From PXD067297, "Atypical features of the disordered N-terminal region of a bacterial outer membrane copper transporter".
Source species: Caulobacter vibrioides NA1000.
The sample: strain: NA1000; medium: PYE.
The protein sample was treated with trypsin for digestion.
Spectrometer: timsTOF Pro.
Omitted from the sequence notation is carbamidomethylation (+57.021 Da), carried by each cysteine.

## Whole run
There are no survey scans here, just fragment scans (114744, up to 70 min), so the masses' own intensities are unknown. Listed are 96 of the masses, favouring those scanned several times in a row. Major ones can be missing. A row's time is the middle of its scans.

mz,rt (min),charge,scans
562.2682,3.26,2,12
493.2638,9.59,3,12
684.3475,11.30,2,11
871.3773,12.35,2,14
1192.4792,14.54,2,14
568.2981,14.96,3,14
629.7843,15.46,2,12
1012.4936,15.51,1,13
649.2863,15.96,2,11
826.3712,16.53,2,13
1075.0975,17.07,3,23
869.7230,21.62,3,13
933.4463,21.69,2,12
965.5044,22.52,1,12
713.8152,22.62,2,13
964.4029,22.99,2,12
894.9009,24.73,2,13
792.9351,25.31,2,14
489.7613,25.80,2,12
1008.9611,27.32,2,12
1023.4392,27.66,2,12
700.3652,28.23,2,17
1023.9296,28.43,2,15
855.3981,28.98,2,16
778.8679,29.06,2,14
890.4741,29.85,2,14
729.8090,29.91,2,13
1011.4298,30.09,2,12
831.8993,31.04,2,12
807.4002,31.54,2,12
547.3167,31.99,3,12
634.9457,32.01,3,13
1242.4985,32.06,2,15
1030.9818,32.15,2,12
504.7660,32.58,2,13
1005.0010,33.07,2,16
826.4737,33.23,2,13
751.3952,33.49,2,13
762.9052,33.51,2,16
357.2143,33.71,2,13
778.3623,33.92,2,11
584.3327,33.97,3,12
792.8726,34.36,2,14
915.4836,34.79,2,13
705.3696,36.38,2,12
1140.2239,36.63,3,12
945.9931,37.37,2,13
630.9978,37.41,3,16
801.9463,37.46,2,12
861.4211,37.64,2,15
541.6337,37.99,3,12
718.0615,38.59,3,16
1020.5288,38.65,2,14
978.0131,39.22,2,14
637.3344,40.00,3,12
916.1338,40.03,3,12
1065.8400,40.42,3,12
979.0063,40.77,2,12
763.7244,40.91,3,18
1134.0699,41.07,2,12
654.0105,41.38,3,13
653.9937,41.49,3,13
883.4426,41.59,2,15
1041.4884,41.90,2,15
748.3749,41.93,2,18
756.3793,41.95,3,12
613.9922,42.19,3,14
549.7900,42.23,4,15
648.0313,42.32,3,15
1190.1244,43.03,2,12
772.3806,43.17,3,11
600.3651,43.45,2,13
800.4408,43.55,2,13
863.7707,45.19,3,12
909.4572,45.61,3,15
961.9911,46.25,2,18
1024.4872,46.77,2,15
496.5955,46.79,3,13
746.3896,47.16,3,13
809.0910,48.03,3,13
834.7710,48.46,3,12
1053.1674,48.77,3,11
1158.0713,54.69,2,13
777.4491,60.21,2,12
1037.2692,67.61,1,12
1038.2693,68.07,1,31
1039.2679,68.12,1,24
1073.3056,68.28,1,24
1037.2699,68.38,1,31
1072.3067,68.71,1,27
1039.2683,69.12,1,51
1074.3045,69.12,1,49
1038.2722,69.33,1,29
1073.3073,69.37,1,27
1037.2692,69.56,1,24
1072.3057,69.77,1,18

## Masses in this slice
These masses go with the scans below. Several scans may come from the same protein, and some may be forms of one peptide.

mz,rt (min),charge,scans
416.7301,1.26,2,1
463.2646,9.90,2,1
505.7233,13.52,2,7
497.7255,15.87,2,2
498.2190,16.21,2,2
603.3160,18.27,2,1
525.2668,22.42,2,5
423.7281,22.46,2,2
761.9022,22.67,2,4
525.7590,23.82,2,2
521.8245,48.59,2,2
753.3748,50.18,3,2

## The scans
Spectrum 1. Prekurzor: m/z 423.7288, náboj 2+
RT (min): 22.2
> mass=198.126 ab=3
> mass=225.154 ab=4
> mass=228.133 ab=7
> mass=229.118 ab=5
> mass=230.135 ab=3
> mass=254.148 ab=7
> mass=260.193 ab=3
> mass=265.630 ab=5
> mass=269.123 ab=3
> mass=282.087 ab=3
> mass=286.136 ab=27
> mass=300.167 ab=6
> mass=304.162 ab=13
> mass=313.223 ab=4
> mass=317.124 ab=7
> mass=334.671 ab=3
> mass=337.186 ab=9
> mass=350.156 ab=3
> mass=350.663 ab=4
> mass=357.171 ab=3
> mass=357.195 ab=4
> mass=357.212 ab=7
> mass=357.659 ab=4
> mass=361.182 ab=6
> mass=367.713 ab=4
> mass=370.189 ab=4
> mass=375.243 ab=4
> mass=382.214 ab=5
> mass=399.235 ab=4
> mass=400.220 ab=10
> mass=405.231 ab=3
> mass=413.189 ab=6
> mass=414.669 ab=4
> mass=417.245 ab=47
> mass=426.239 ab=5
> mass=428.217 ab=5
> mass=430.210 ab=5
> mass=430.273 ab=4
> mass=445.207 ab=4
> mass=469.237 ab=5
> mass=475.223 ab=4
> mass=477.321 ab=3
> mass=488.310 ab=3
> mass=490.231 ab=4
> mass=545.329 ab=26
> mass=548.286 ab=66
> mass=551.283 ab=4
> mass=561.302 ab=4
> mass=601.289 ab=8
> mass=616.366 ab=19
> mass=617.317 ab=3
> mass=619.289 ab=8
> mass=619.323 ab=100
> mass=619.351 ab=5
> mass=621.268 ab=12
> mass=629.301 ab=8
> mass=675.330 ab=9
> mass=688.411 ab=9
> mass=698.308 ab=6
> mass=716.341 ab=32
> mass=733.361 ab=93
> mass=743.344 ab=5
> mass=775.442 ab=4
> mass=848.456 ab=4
What each peak is:
m/z 304.162: y2 +ER
m/z 417.245: y3 +L
m/z 548.286: y4 +M
m/z 619.323: y5 +A
m/z 733.361: y6 +N
m/z 228.133: b2 +LN
m/z 430.210: b4 +AM
m/z 399.235: y3-H2O
m/z 400.220: y3-NH3
m/z 716.341: y6-NH3
m/z 413.189: b4-NH3
Suggested sequence: LNAMLER
Assignment confidence: very strong, 99%
Protein: Ribonuclease D (CCNA_03717, A0A0H3CFR3)

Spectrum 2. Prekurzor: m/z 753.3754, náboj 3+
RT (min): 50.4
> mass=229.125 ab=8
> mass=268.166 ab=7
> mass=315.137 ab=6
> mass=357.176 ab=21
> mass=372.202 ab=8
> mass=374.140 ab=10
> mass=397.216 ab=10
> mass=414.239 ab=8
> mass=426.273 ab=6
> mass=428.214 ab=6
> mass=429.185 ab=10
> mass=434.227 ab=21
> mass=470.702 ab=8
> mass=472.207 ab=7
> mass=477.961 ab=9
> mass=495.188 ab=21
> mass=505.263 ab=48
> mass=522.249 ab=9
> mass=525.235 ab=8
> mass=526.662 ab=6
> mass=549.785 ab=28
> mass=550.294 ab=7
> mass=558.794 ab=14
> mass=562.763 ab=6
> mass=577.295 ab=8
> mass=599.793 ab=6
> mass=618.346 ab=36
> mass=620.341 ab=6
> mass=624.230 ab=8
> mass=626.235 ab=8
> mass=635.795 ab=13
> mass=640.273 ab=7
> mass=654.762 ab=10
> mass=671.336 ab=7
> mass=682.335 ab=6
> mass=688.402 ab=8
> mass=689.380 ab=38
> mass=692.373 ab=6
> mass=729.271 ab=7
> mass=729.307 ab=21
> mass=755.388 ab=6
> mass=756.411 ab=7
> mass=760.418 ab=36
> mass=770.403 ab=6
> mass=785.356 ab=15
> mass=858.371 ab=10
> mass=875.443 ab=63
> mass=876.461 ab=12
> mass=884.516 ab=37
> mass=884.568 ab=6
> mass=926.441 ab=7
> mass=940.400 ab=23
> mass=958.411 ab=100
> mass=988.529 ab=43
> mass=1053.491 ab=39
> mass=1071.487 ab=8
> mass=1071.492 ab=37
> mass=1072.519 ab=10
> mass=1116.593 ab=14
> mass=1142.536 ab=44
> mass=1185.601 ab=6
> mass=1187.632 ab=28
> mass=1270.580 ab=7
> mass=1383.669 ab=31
What each peak is:
m/z 434.227: y4
m/z 505.263: y5 +A
m/z 618.346: y6 +I
m/z 689.380: y7 +A
m/z 760.418: y8 +A
m/z 875.443: y9 +D
m/z 988.529: y10 +L
m/z 1116.593: y11 +Q
m/z 558.794: y11++
m/z 1187.632: y12 +A
m/z 357.176: b4
m/z 729.307: b8
m/z 958.411: b10 +QT
m/z 1071.492: b11 +L
m/z 1142.536: b12 +A
m/z 1270.580: b13 +Q
m/z 1383.669: b14 +L
m/z 372.202: y8-NH3++
m/z 549.785: y11-H2O++
m/z 550.294: y11-NH3++
m/z 692.373: y14-H2O++
m/z 756.411: y15-H2O++
m/z 525.235: b6-H2O
m/z 940.400: b10-H2O
m/z 1053.491: b11-H2O
m/z 426.273: int. LAQL
m/z 428.214: int. AQLD
Suggested sequence: LGGEEGGEQTLAQLDAAIAEASK
Assignment confidence: very strong, 99%
Protein: Thiol:disulfide interchange protein dsbA (CCNA_00379, A0A0H3C562)

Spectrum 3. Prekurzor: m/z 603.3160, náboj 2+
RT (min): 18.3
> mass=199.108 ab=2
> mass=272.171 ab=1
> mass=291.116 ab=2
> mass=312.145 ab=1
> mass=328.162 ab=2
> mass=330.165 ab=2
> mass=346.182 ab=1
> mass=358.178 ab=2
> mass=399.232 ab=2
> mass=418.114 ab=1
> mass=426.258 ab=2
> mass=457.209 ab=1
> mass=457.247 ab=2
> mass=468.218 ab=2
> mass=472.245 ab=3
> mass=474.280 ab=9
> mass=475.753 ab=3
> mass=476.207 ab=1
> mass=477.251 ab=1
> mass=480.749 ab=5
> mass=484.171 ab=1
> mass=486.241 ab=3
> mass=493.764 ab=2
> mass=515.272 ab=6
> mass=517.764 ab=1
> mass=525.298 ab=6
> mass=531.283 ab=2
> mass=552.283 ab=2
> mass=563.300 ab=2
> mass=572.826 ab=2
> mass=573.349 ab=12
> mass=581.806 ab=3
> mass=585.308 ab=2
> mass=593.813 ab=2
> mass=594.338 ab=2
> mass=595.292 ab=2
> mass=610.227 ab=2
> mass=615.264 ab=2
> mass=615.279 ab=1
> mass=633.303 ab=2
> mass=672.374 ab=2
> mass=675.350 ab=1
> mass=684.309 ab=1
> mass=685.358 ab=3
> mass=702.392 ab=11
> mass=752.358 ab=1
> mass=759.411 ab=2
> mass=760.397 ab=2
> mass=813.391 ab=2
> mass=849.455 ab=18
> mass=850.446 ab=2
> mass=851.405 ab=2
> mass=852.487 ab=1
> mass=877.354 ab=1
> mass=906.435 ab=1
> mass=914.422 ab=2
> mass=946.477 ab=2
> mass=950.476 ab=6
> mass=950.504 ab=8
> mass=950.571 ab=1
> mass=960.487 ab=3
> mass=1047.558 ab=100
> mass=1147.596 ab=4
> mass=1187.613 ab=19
What each peak is:
m/z 474.280: y4
m/z 573.349: y5 +V
m/z 702.392: y6 +E
m/z 849.455: y7 +F
m/z 950.504: y8 +T
m/z 475.753: y8++
m/z 1047.558: y9 +P
m/z 457.247: y4-NH3
m/z 685.358: y6-NH3
m/z 515.272: y9-H2O++
m/z 486.241: b5-H2O
m/z 615.279: b6-H2O
m/z 199.108: int. TP
m/z 399.232: int. VNGK
Suggested sequence: GTPTFEVNGKR
Assignment confidence: very strong, 99%
Protein: Thiol:disulfide interchange protein dsbA (CCNA_00379, A0A0H3C562)

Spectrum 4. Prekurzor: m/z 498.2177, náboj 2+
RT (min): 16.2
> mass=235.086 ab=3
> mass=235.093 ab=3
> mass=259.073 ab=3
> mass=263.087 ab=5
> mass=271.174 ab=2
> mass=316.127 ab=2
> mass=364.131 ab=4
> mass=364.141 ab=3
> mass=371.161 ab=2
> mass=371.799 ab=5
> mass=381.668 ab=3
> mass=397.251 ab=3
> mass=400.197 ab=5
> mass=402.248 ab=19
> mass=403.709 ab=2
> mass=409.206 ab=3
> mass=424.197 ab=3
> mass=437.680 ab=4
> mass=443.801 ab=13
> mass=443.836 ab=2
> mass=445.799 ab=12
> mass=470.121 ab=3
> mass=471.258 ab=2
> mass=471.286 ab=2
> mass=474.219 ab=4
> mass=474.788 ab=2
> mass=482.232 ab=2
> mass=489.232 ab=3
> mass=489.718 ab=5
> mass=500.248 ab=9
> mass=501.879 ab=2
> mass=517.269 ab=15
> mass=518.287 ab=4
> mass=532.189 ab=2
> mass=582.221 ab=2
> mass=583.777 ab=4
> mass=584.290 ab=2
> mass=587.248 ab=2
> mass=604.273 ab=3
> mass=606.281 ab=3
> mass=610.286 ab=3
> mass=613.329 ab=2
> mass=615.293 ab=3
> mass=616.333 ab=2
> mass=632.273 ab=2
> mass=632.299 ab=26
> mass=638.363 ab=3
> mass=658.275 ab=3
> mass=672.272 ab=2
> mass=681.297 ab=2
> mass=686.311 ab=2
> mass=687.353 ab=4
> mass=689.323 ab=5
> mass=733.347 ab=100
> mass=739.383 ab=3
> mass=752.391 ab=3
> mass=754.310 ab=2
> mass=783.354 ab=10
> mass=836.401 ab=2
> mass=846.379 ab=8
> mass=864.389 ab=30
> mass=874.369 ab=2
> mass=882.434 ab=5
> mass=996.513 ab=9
What each peak is:
m/z 402.248: y3 +NIR
m/z 517.269: y4 +N(deam)
m/z 632.299: y5 +D
m/z 733.347: y6 +T
m/z 864.389: y7 +M
m/z 263.087: b2 +MM
m/z 364.141: b3 +T
m/z 271.174: y2-NH3
m/z 500.248: y4-NH3
m/z 846.379: y7-H2O
m/z 235.093: a2
Suggested sequence: MMTDN(deam)NIR
Assignment confidence: strong, 95%
Protein: Thiol:disulfide interchange protein dsbA (CCNA_00379, A0A0H3C562)

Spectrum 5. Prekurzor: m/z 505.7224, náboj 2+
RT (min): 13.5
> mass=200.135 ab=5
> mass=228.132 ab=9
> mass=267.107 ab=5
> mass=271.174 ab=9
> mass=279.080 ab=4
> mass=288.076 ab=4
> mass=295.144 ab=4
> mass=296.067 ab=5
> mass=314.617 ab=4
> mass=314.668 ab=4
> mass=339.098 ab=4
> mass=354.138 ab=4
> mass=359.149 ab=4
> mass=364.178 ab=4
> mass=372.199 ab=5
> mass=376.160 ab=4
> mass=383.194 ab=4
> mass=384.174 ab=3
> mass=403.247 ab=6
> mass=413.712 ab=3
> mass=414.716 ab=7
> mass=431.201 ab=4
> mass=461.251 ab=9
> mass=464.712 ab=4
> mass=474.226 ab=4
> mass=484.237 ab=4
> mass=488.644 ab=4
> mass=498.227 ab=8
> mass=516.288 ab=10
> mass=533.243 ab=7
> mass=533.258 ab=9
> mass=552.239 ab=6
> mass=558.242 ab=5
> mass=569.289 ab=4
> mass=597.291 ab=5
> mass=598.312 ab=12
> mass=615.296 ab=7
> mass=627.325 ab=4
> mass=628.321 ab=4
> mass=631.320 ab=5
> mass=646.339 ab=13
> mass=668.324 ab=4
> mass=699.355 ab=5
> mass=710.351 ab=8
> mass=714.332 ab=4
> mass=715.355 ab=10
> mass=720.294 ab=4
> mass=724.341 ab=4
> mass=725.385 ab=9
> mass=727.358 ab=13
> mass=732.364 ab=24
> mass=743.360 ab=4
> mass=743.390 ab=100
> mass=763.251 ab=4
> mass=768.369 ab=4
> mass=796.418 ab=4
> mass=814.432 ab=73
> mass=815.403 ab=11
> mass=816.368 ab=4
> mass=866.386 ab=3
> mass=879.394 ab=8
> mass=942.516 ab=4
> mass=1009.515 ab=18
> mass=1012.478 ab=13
What each peak is:
m/z 516.288: y4
m/z 631.320: y5 +D
m/z 732.364: y6 +T
m/z 879.394: y7 +M(ox)
m/z 279.080: b2 +MM(ox)
m/z 271.174: y2-NH3
m/z 815.403: y7-CH4SO
m/z 431.201: y7-H2O++
Suggested sequence: MM(ox)TDNNIR
Assignment confidence: moderate, 75%
Lower-ranked matches: M(ox)MTDNNIR (very weak, 10%)
Protein: Thiol:disulfide interchange protein dsbA (CCNA_00379, A0A0H3C562)

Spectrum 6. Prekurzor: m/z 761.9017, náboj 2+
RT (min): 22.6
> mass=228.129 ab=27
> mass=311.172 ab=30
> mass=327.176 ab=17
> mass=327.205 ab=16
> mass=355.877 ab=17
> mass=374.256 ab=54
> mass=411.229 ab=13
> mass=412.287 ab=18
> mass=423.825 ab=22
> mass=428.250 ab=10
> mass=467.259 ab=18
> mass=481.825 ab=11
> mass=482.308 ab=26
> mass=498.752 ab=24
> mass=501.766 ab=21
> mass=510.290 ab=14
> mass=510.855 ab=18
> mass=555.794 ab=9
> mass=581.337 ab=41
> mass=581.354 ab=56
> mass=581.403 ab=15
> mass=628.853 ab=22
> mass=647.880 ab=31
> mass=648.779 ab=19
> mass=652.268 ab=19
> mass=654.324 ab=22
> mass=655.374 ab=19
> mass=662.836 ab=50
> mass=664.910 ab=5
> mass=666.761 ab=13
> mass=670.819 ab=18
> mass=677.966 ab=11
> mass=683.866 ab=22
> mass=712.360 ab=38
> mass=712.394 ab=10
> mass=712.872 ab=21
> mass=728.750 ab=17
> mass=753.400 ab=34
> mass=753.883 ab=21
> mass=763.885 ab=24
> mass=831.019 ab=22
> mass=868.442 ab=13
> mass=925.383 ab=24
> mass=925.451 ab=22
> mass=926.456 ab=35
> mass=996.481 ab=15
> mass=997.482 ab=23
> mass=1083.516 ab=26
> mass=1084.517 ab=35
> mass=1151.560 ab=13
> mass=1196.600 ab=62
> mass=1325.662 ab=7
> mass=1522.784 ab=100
What each peak is:
m/z 581.354: y5
m/z 753.400: y7 +GD
m/z 868.442: y8 +D
m/z 925.451: y9 +G
m/z 996.481: y10 +A
m/z 498.752: y10++
m/z 1083.516: y11 +S
m/z 1196.600: y12 +L
m/z 662.836: y13++ +Q
m/z 712.360: y14++ +V
m/z 327.205: b3 +VVQ
m/z 655.374: b7
m/z 654.324: y13-NH3++
m/z 510.290: b5-NH3
m/z 581.337: b6-NH3
m/z 428.250: int. VQLS
m/z 1084.517: y11 M+1
Suggested sequence: VVQLSAGDGDAHVVR
Assignment confidence: very strong, 99%
Protein: Ribonuclease D (CCNA_03717, A0A0H3CFR3)

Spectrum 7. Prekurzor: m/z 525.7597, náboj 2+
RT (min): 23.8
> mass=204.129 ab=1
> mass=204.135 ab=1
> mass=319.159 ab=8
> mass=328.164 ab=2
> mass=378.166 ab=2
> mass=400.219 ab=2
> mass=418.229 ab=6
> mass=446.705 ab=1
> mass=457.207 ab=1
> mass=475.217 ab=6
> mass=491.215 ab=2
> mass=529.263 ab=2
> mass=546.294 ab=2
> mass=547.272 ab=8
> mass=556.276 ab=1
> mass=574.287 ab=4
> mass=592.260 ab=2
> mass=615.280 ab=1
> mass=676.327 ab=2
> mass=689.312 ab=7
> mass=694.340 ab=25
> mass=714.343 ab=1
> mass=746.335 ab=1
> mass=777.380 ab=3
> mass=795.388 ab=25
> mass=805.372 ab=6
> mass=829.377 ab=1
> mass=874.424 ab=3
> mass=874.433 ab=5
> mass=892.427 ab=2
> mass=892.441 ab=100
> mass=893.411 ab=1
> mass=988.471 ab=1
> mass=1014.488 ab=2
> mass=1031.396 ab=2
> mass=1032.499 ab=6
Compared with scan 3, the neutral mass is about 155.11 Da lighter. Moved by the same mass: scan 3's y4 to 319.159 (y3 here), y5 to 418.229 (y4 here), y6 to 547.272 (y5 here), y7 to 694.340 (y6 here), y8 to 795.388 (y7 here).
What each peak is:
m/z 204.135: y2 +GK
m/z 319.159: y3 +N(deam)
m/z 418.229: y4 +V
m/z 547.272: y5 +E
m/z 694.340: y6 +F
m/z 795.388: y7 +T
m/z 892.441: y8 +P
m/z 400.219: y4-H2O
m/z 529.263: y5-H2O
m/z 676.327: y6-H2O
m/z 777.380: y7-H2O
m/z 874.433: y8-H2O
m/z 615.280: b6-H2O
m/z 714.343: b7-H2O
m/z 829.377: b8-H2O
m/z 378.166: int. TFE
m/z 475.217: int. PTFE
m/z 491.215: int. FEVN(deam)
m/z 574.287: int. PTFEV
m/z 689.312: int. PTFEVN(deam)
Suggested sequence: GTPTFEVN(deam)GK
Assignment confidence: very strong, 99%
Protein: Thiol:disulfide interchange protein dsbA (CCNA_00379, A0A0H3C562)

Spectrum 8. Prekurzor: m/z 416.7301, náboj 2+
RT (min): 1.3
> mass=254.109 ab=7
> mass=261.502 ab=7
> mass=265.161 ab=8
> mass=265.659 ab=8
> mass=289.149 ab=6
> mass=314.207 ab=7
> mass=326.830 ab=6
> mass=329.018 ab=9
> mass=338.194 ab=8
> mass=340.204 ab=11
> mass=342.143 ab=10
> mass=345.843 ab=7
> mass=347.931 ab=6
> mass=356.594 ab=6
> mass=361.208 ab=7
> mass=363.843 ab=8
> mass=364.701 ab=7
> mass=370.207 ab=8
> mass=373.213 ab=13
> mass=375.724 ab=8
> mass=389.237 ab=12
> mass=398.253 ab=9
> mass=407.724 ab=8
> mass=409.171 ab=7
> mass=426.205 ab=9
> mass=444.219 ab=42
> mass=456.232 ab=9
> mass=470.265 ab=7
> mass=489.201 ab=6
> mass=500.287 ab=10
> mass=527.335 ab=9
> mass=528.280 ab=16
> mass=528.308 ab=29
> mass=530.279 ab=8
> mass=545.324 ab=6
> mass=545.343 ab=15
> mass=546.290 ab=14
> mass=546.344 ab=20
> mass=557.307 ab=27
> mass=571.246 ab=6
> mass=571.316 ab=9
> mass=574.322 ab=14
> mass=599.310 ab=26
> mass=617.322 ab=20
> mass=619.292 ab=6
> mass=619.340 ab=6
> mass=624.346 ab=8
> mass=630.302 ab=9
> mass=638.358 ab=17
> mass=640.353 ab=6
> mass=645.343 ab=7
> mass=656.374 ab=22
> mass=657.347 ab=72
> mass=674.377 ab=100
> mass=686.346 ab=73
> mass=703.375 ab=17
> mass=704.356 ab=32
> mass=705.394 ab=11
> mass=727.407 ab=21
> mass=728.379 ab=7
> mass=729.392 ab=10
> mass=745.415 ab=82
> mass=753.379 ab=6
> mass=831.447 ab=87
What each peak is:
m/z 389.237: y3 +IEK
m/z 545.343: y4 +R
m/z 674.377: y5 +E
m/z 745.415: y6 +A
m/z 373.213: y6++
m/z 444.219: b4
m/z 557.307: b5 +I
m/z 686.346: b6 +E
m/z 527.335: y4-H2O
m/z 528.308: y4-NH3
m/z 656.374: y5-H2O
m/z 657.347: y5-NH3
m/z 727.407: y6-H2O
m/z 728.379: y6-NH3
m/z 364.701: y6-NH3++
m/z 426.205: b4-H2O
m/z 407.724: parent-H2O++
m/z 528.280: int. ERIE
Suggested sequence: SAERIEK
Assignment confidence: very strong, 99%
Protein: Thiol:disulfide interchange protein dsbA (CCNA_00379, A0A0H3C562)

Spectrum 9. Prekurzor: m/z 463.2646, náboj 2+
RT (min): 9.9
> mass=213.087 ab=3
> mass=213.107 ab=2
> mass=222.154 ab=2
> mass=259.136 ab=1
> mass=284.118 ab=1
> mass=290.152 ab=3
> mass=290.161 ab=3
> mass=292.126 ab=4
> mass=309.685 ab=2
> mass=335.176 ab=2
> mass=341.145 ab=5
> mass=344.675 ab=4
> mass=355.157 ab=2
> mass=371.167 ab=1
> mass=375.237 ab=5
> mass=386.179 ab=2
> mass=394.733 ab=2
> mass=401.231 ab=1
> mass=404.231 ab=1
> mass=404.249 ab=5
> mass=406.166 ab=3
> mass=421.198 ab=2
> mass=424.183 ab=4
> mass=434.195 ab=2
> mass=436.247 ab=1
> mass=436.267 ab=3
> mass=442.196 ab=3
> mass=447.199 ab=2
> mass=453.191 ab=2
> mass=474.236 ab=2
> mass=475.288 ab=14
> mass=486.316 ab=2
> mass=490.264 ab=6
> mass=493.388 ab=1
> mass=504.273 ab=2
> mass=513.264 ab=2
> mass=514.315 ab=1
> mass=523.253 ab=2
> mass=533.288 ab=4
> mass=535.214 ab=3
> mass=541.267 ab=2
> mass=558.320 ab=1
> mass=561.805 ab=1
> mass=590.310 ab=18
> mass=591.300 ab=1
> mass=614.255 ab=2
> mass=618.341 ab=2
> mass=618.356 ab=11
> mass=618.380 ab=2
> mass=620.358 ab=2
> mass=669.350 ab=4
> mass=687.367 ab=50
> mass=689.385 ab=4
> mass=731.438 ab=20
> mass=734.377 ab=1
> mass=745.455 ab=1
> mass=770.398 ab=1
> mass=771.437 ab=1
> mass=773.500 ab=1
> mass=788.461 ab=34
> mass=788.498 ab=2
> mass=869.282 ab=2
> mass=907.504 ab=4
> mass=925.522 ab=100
What each peak is:
m/z 375.237: y3 +VTR
m/z 490.264: y4 +D
m/z 618.356: y5 +K
m/z 309.685: y5++
m/z 731.438: y6 +L
m/z 788.461: y7 +G
m/z 394.733: y7++
m/z 436.267: b4
m/z 259.136: y2-NH3
m/z 771.437: y7-NH3
m/z 290.161: b3-H2O
m/z 533.288: b5-H2O
m/z 734.377: b7-NH3
m/z 925.522: parent
Suggested sequence: HGLKDVTR
Assignment confidence: very strong, 99%
Protein: Ribonuclease D (CCNA_03717, A0A0H3CFR3)

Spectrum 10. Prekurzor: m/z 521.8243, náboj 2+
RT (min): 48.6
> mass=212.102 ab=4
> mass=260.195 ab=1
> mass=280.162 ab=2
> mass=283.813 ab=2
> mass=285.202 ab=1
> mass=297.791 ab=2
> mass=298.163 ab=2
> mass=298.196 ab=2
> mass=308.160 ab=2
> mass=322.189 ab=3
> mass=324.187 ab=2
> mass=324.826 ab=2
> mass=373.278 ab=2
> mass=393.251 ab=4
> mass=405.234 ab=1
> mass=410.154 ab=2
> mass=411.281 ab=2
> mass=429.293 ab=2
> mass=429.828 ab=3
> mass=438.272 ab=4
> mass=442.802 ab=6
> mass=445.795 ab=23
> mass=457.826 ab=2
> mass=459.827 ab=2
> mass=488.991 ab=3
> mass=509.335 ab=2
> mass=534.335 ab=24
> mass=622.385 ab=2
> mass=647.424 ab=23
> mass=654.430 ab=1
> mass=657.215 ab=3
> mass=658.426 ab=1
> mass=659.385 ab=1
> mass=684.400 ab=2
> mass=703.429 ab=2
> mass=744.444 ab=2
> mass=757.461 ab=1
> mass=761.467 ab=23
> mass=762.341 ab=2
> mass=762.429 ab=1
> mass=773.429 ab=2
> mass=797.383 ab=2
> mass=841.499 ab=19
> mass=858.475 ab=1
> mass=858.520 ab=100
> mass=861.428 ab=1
What each peak is: -
Suggested sequence: none found

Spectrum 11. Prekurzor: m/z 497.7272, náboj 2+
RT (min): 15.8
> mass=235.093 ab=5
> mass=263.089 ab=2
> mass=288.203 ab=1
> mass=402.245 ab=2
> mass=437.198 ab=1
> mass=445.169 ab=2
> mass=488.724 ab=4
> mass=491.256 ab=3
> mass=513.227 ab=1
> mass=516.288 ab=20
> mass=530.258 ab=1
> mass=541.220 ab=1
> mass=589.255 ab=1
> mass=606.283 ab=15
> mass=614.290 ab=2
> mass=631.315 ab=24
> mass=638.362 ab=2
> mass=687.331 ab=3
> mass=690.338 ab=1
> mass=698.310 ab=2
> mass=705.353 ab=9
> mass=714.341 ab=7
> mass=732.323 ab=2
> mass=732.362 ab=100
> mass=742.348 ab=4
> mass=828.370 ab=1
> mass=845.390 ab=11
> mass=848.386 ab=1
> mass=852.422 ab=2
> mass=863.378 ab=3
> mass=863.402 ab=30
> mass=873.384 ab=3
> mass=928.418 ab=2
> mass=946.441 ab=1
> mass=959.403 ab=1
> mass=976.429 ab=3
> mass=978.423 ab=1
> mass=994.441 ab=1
Compared with scan 4, this peptide measures about 0.98 Da lighter. The peaks in common include that scan's b2 and y3. Shifted by that mass: that scan's y4 to 516.288, y5 to 631.315, y6 to 732.362, y7 to 863.402.
What each peak is:
m/z 288.203: y2 +IR
m/z 402.245: y3 +N
m/z 516.288: y4 +N
m/z 631.315: y5 +D
m/z 732.362: y6 +T
m/z 863.402: y7 +M
m/z 263.089: b2 +MM
m/z 614.290: y5-NH3
m/z 845.390: y7-H2O
m/z 235.093: a2
m/z 488.724: parent-H2O++
m/z 994.441: parent
m/z 445.169: int. TDNN
Suggested sequence: MMTDNNIR
Assignment confidence: very strong, 99%
Protein: Thiol:disulfide interchange protein dsbA (CCNA_00379, A0A0H3C562)

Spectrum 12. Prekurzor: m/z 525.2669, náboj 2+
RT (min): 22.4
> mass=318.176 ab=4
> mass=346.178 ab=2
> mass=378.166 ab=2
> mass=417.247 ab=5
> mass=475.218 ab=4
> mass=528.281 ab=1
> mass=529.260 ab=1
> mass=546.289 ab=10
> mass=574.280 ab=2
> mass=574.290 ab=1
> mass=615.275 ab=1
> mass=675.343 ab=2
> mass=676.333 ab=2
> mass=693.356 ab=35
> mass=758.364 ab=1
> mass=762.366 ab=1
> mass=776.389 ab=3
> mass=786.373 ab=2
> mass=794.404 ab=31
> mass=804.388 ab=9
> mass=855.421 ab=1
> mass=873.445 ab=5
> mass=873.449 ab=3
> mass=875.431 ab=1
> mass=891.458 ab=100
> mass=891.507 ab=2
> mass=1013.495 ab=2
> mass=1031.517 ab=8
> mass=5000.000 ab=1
Against scan 7, the neutral mass is about 0.99 Da lighter. Moved by the same mass: that scan's y3 to 318.176, y4 to 417.247, y5 to 546.289, y6 to 693.356, y7 to 794.404.
What each peak is:
m/z 318.176: y3 +NGK
m/z 417.247: y4 +V
m/z 546.289: y5 +E
m/z 693.356: y6 +F
m/z 794.404: y7 +T
m/z 891.458: y8 +P
m/z 528.281: y5-H2O
m/z 529.260: y5-NH3
m/z 675.343: y6-H2O
m/z 676.333: y6-NH3
m/z 776.389: y7-H2O
m/z 873.445: y8-H2O
m/z 615.275: b6-H2O
m/z 346.178: int. PTF
m/z 378.166: int. TFE
m/z 475.218: int. PTFE
m/z 574.290: int. PTFEV
Suggested sequence: GTPTFEVNGK
Assignment confidence: very strong, 99%
Protein: Thiol:disulfide interchange protein dsbA (CCNA_00379, A0A0H3C562)

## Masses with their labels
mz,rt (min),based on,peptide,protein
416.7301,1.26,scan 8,SAERIEK,Thiol:disulfide interchange protein dsbA (A0A0H3C562)
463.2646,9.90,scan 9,HGLKDVTR,Ribonuclease D (A0A0H3CFR3)
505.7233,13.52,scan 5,MM(ox)TDNNIR (site uncertain),Thiol:disulfide interchange protein dsbA (A0A0H3C562)
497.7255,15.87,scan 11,MMTDNNIR,Thiol:disulfide interchange protein dsbA (A0A0H3C562)
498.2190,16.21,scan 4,MMTDN(deam)NIR,Thiol:disulfide interchange protein dsbA (A0A0H3C562)
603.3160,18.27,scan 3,GTPTFEVNGKR,Thiol:disulfide interchange protein dsbA (A0A0H3C562)
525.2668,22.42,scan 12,GTPTFEVNGK,Thiol:disulfide interchange protein dsbA (A0A0H3C562)
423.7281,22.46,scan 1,LNAMLER,Ribonuclease D (A0A0H3CFR3)
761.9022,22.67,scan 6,VVQLSAGDGDAHVVR,Ribonuclease D (A0A0H3CFR3)
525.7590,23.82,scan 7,GTPTFEVN(deam)GK,Thiol:disulfide interchange protein dsbA (A0A0H3C562)
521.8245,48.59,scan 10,unlabelled,-
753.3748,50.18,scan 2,LGGEEGGEQTLAQLDAAIAEASK,Thiol:disulfide interchange protein dsbA (A0A0H3C562)

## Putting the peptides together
- Scans 1, 6 and 9: 3 peptides of Ribonuclease D (CCNA_03717, A0A0H3CFR3). These scans cover residues 39-53, 115-122 and 165-171 of its 205 residues.
- Scans 2, 3, 4, 5, 7, 8, 11 and 12: 5 peptides of Thiol:disulfide interchange protein dsbA (CCNA_00379, A0A0H3C562). These scans cover residues 156-204 of its 204 residues.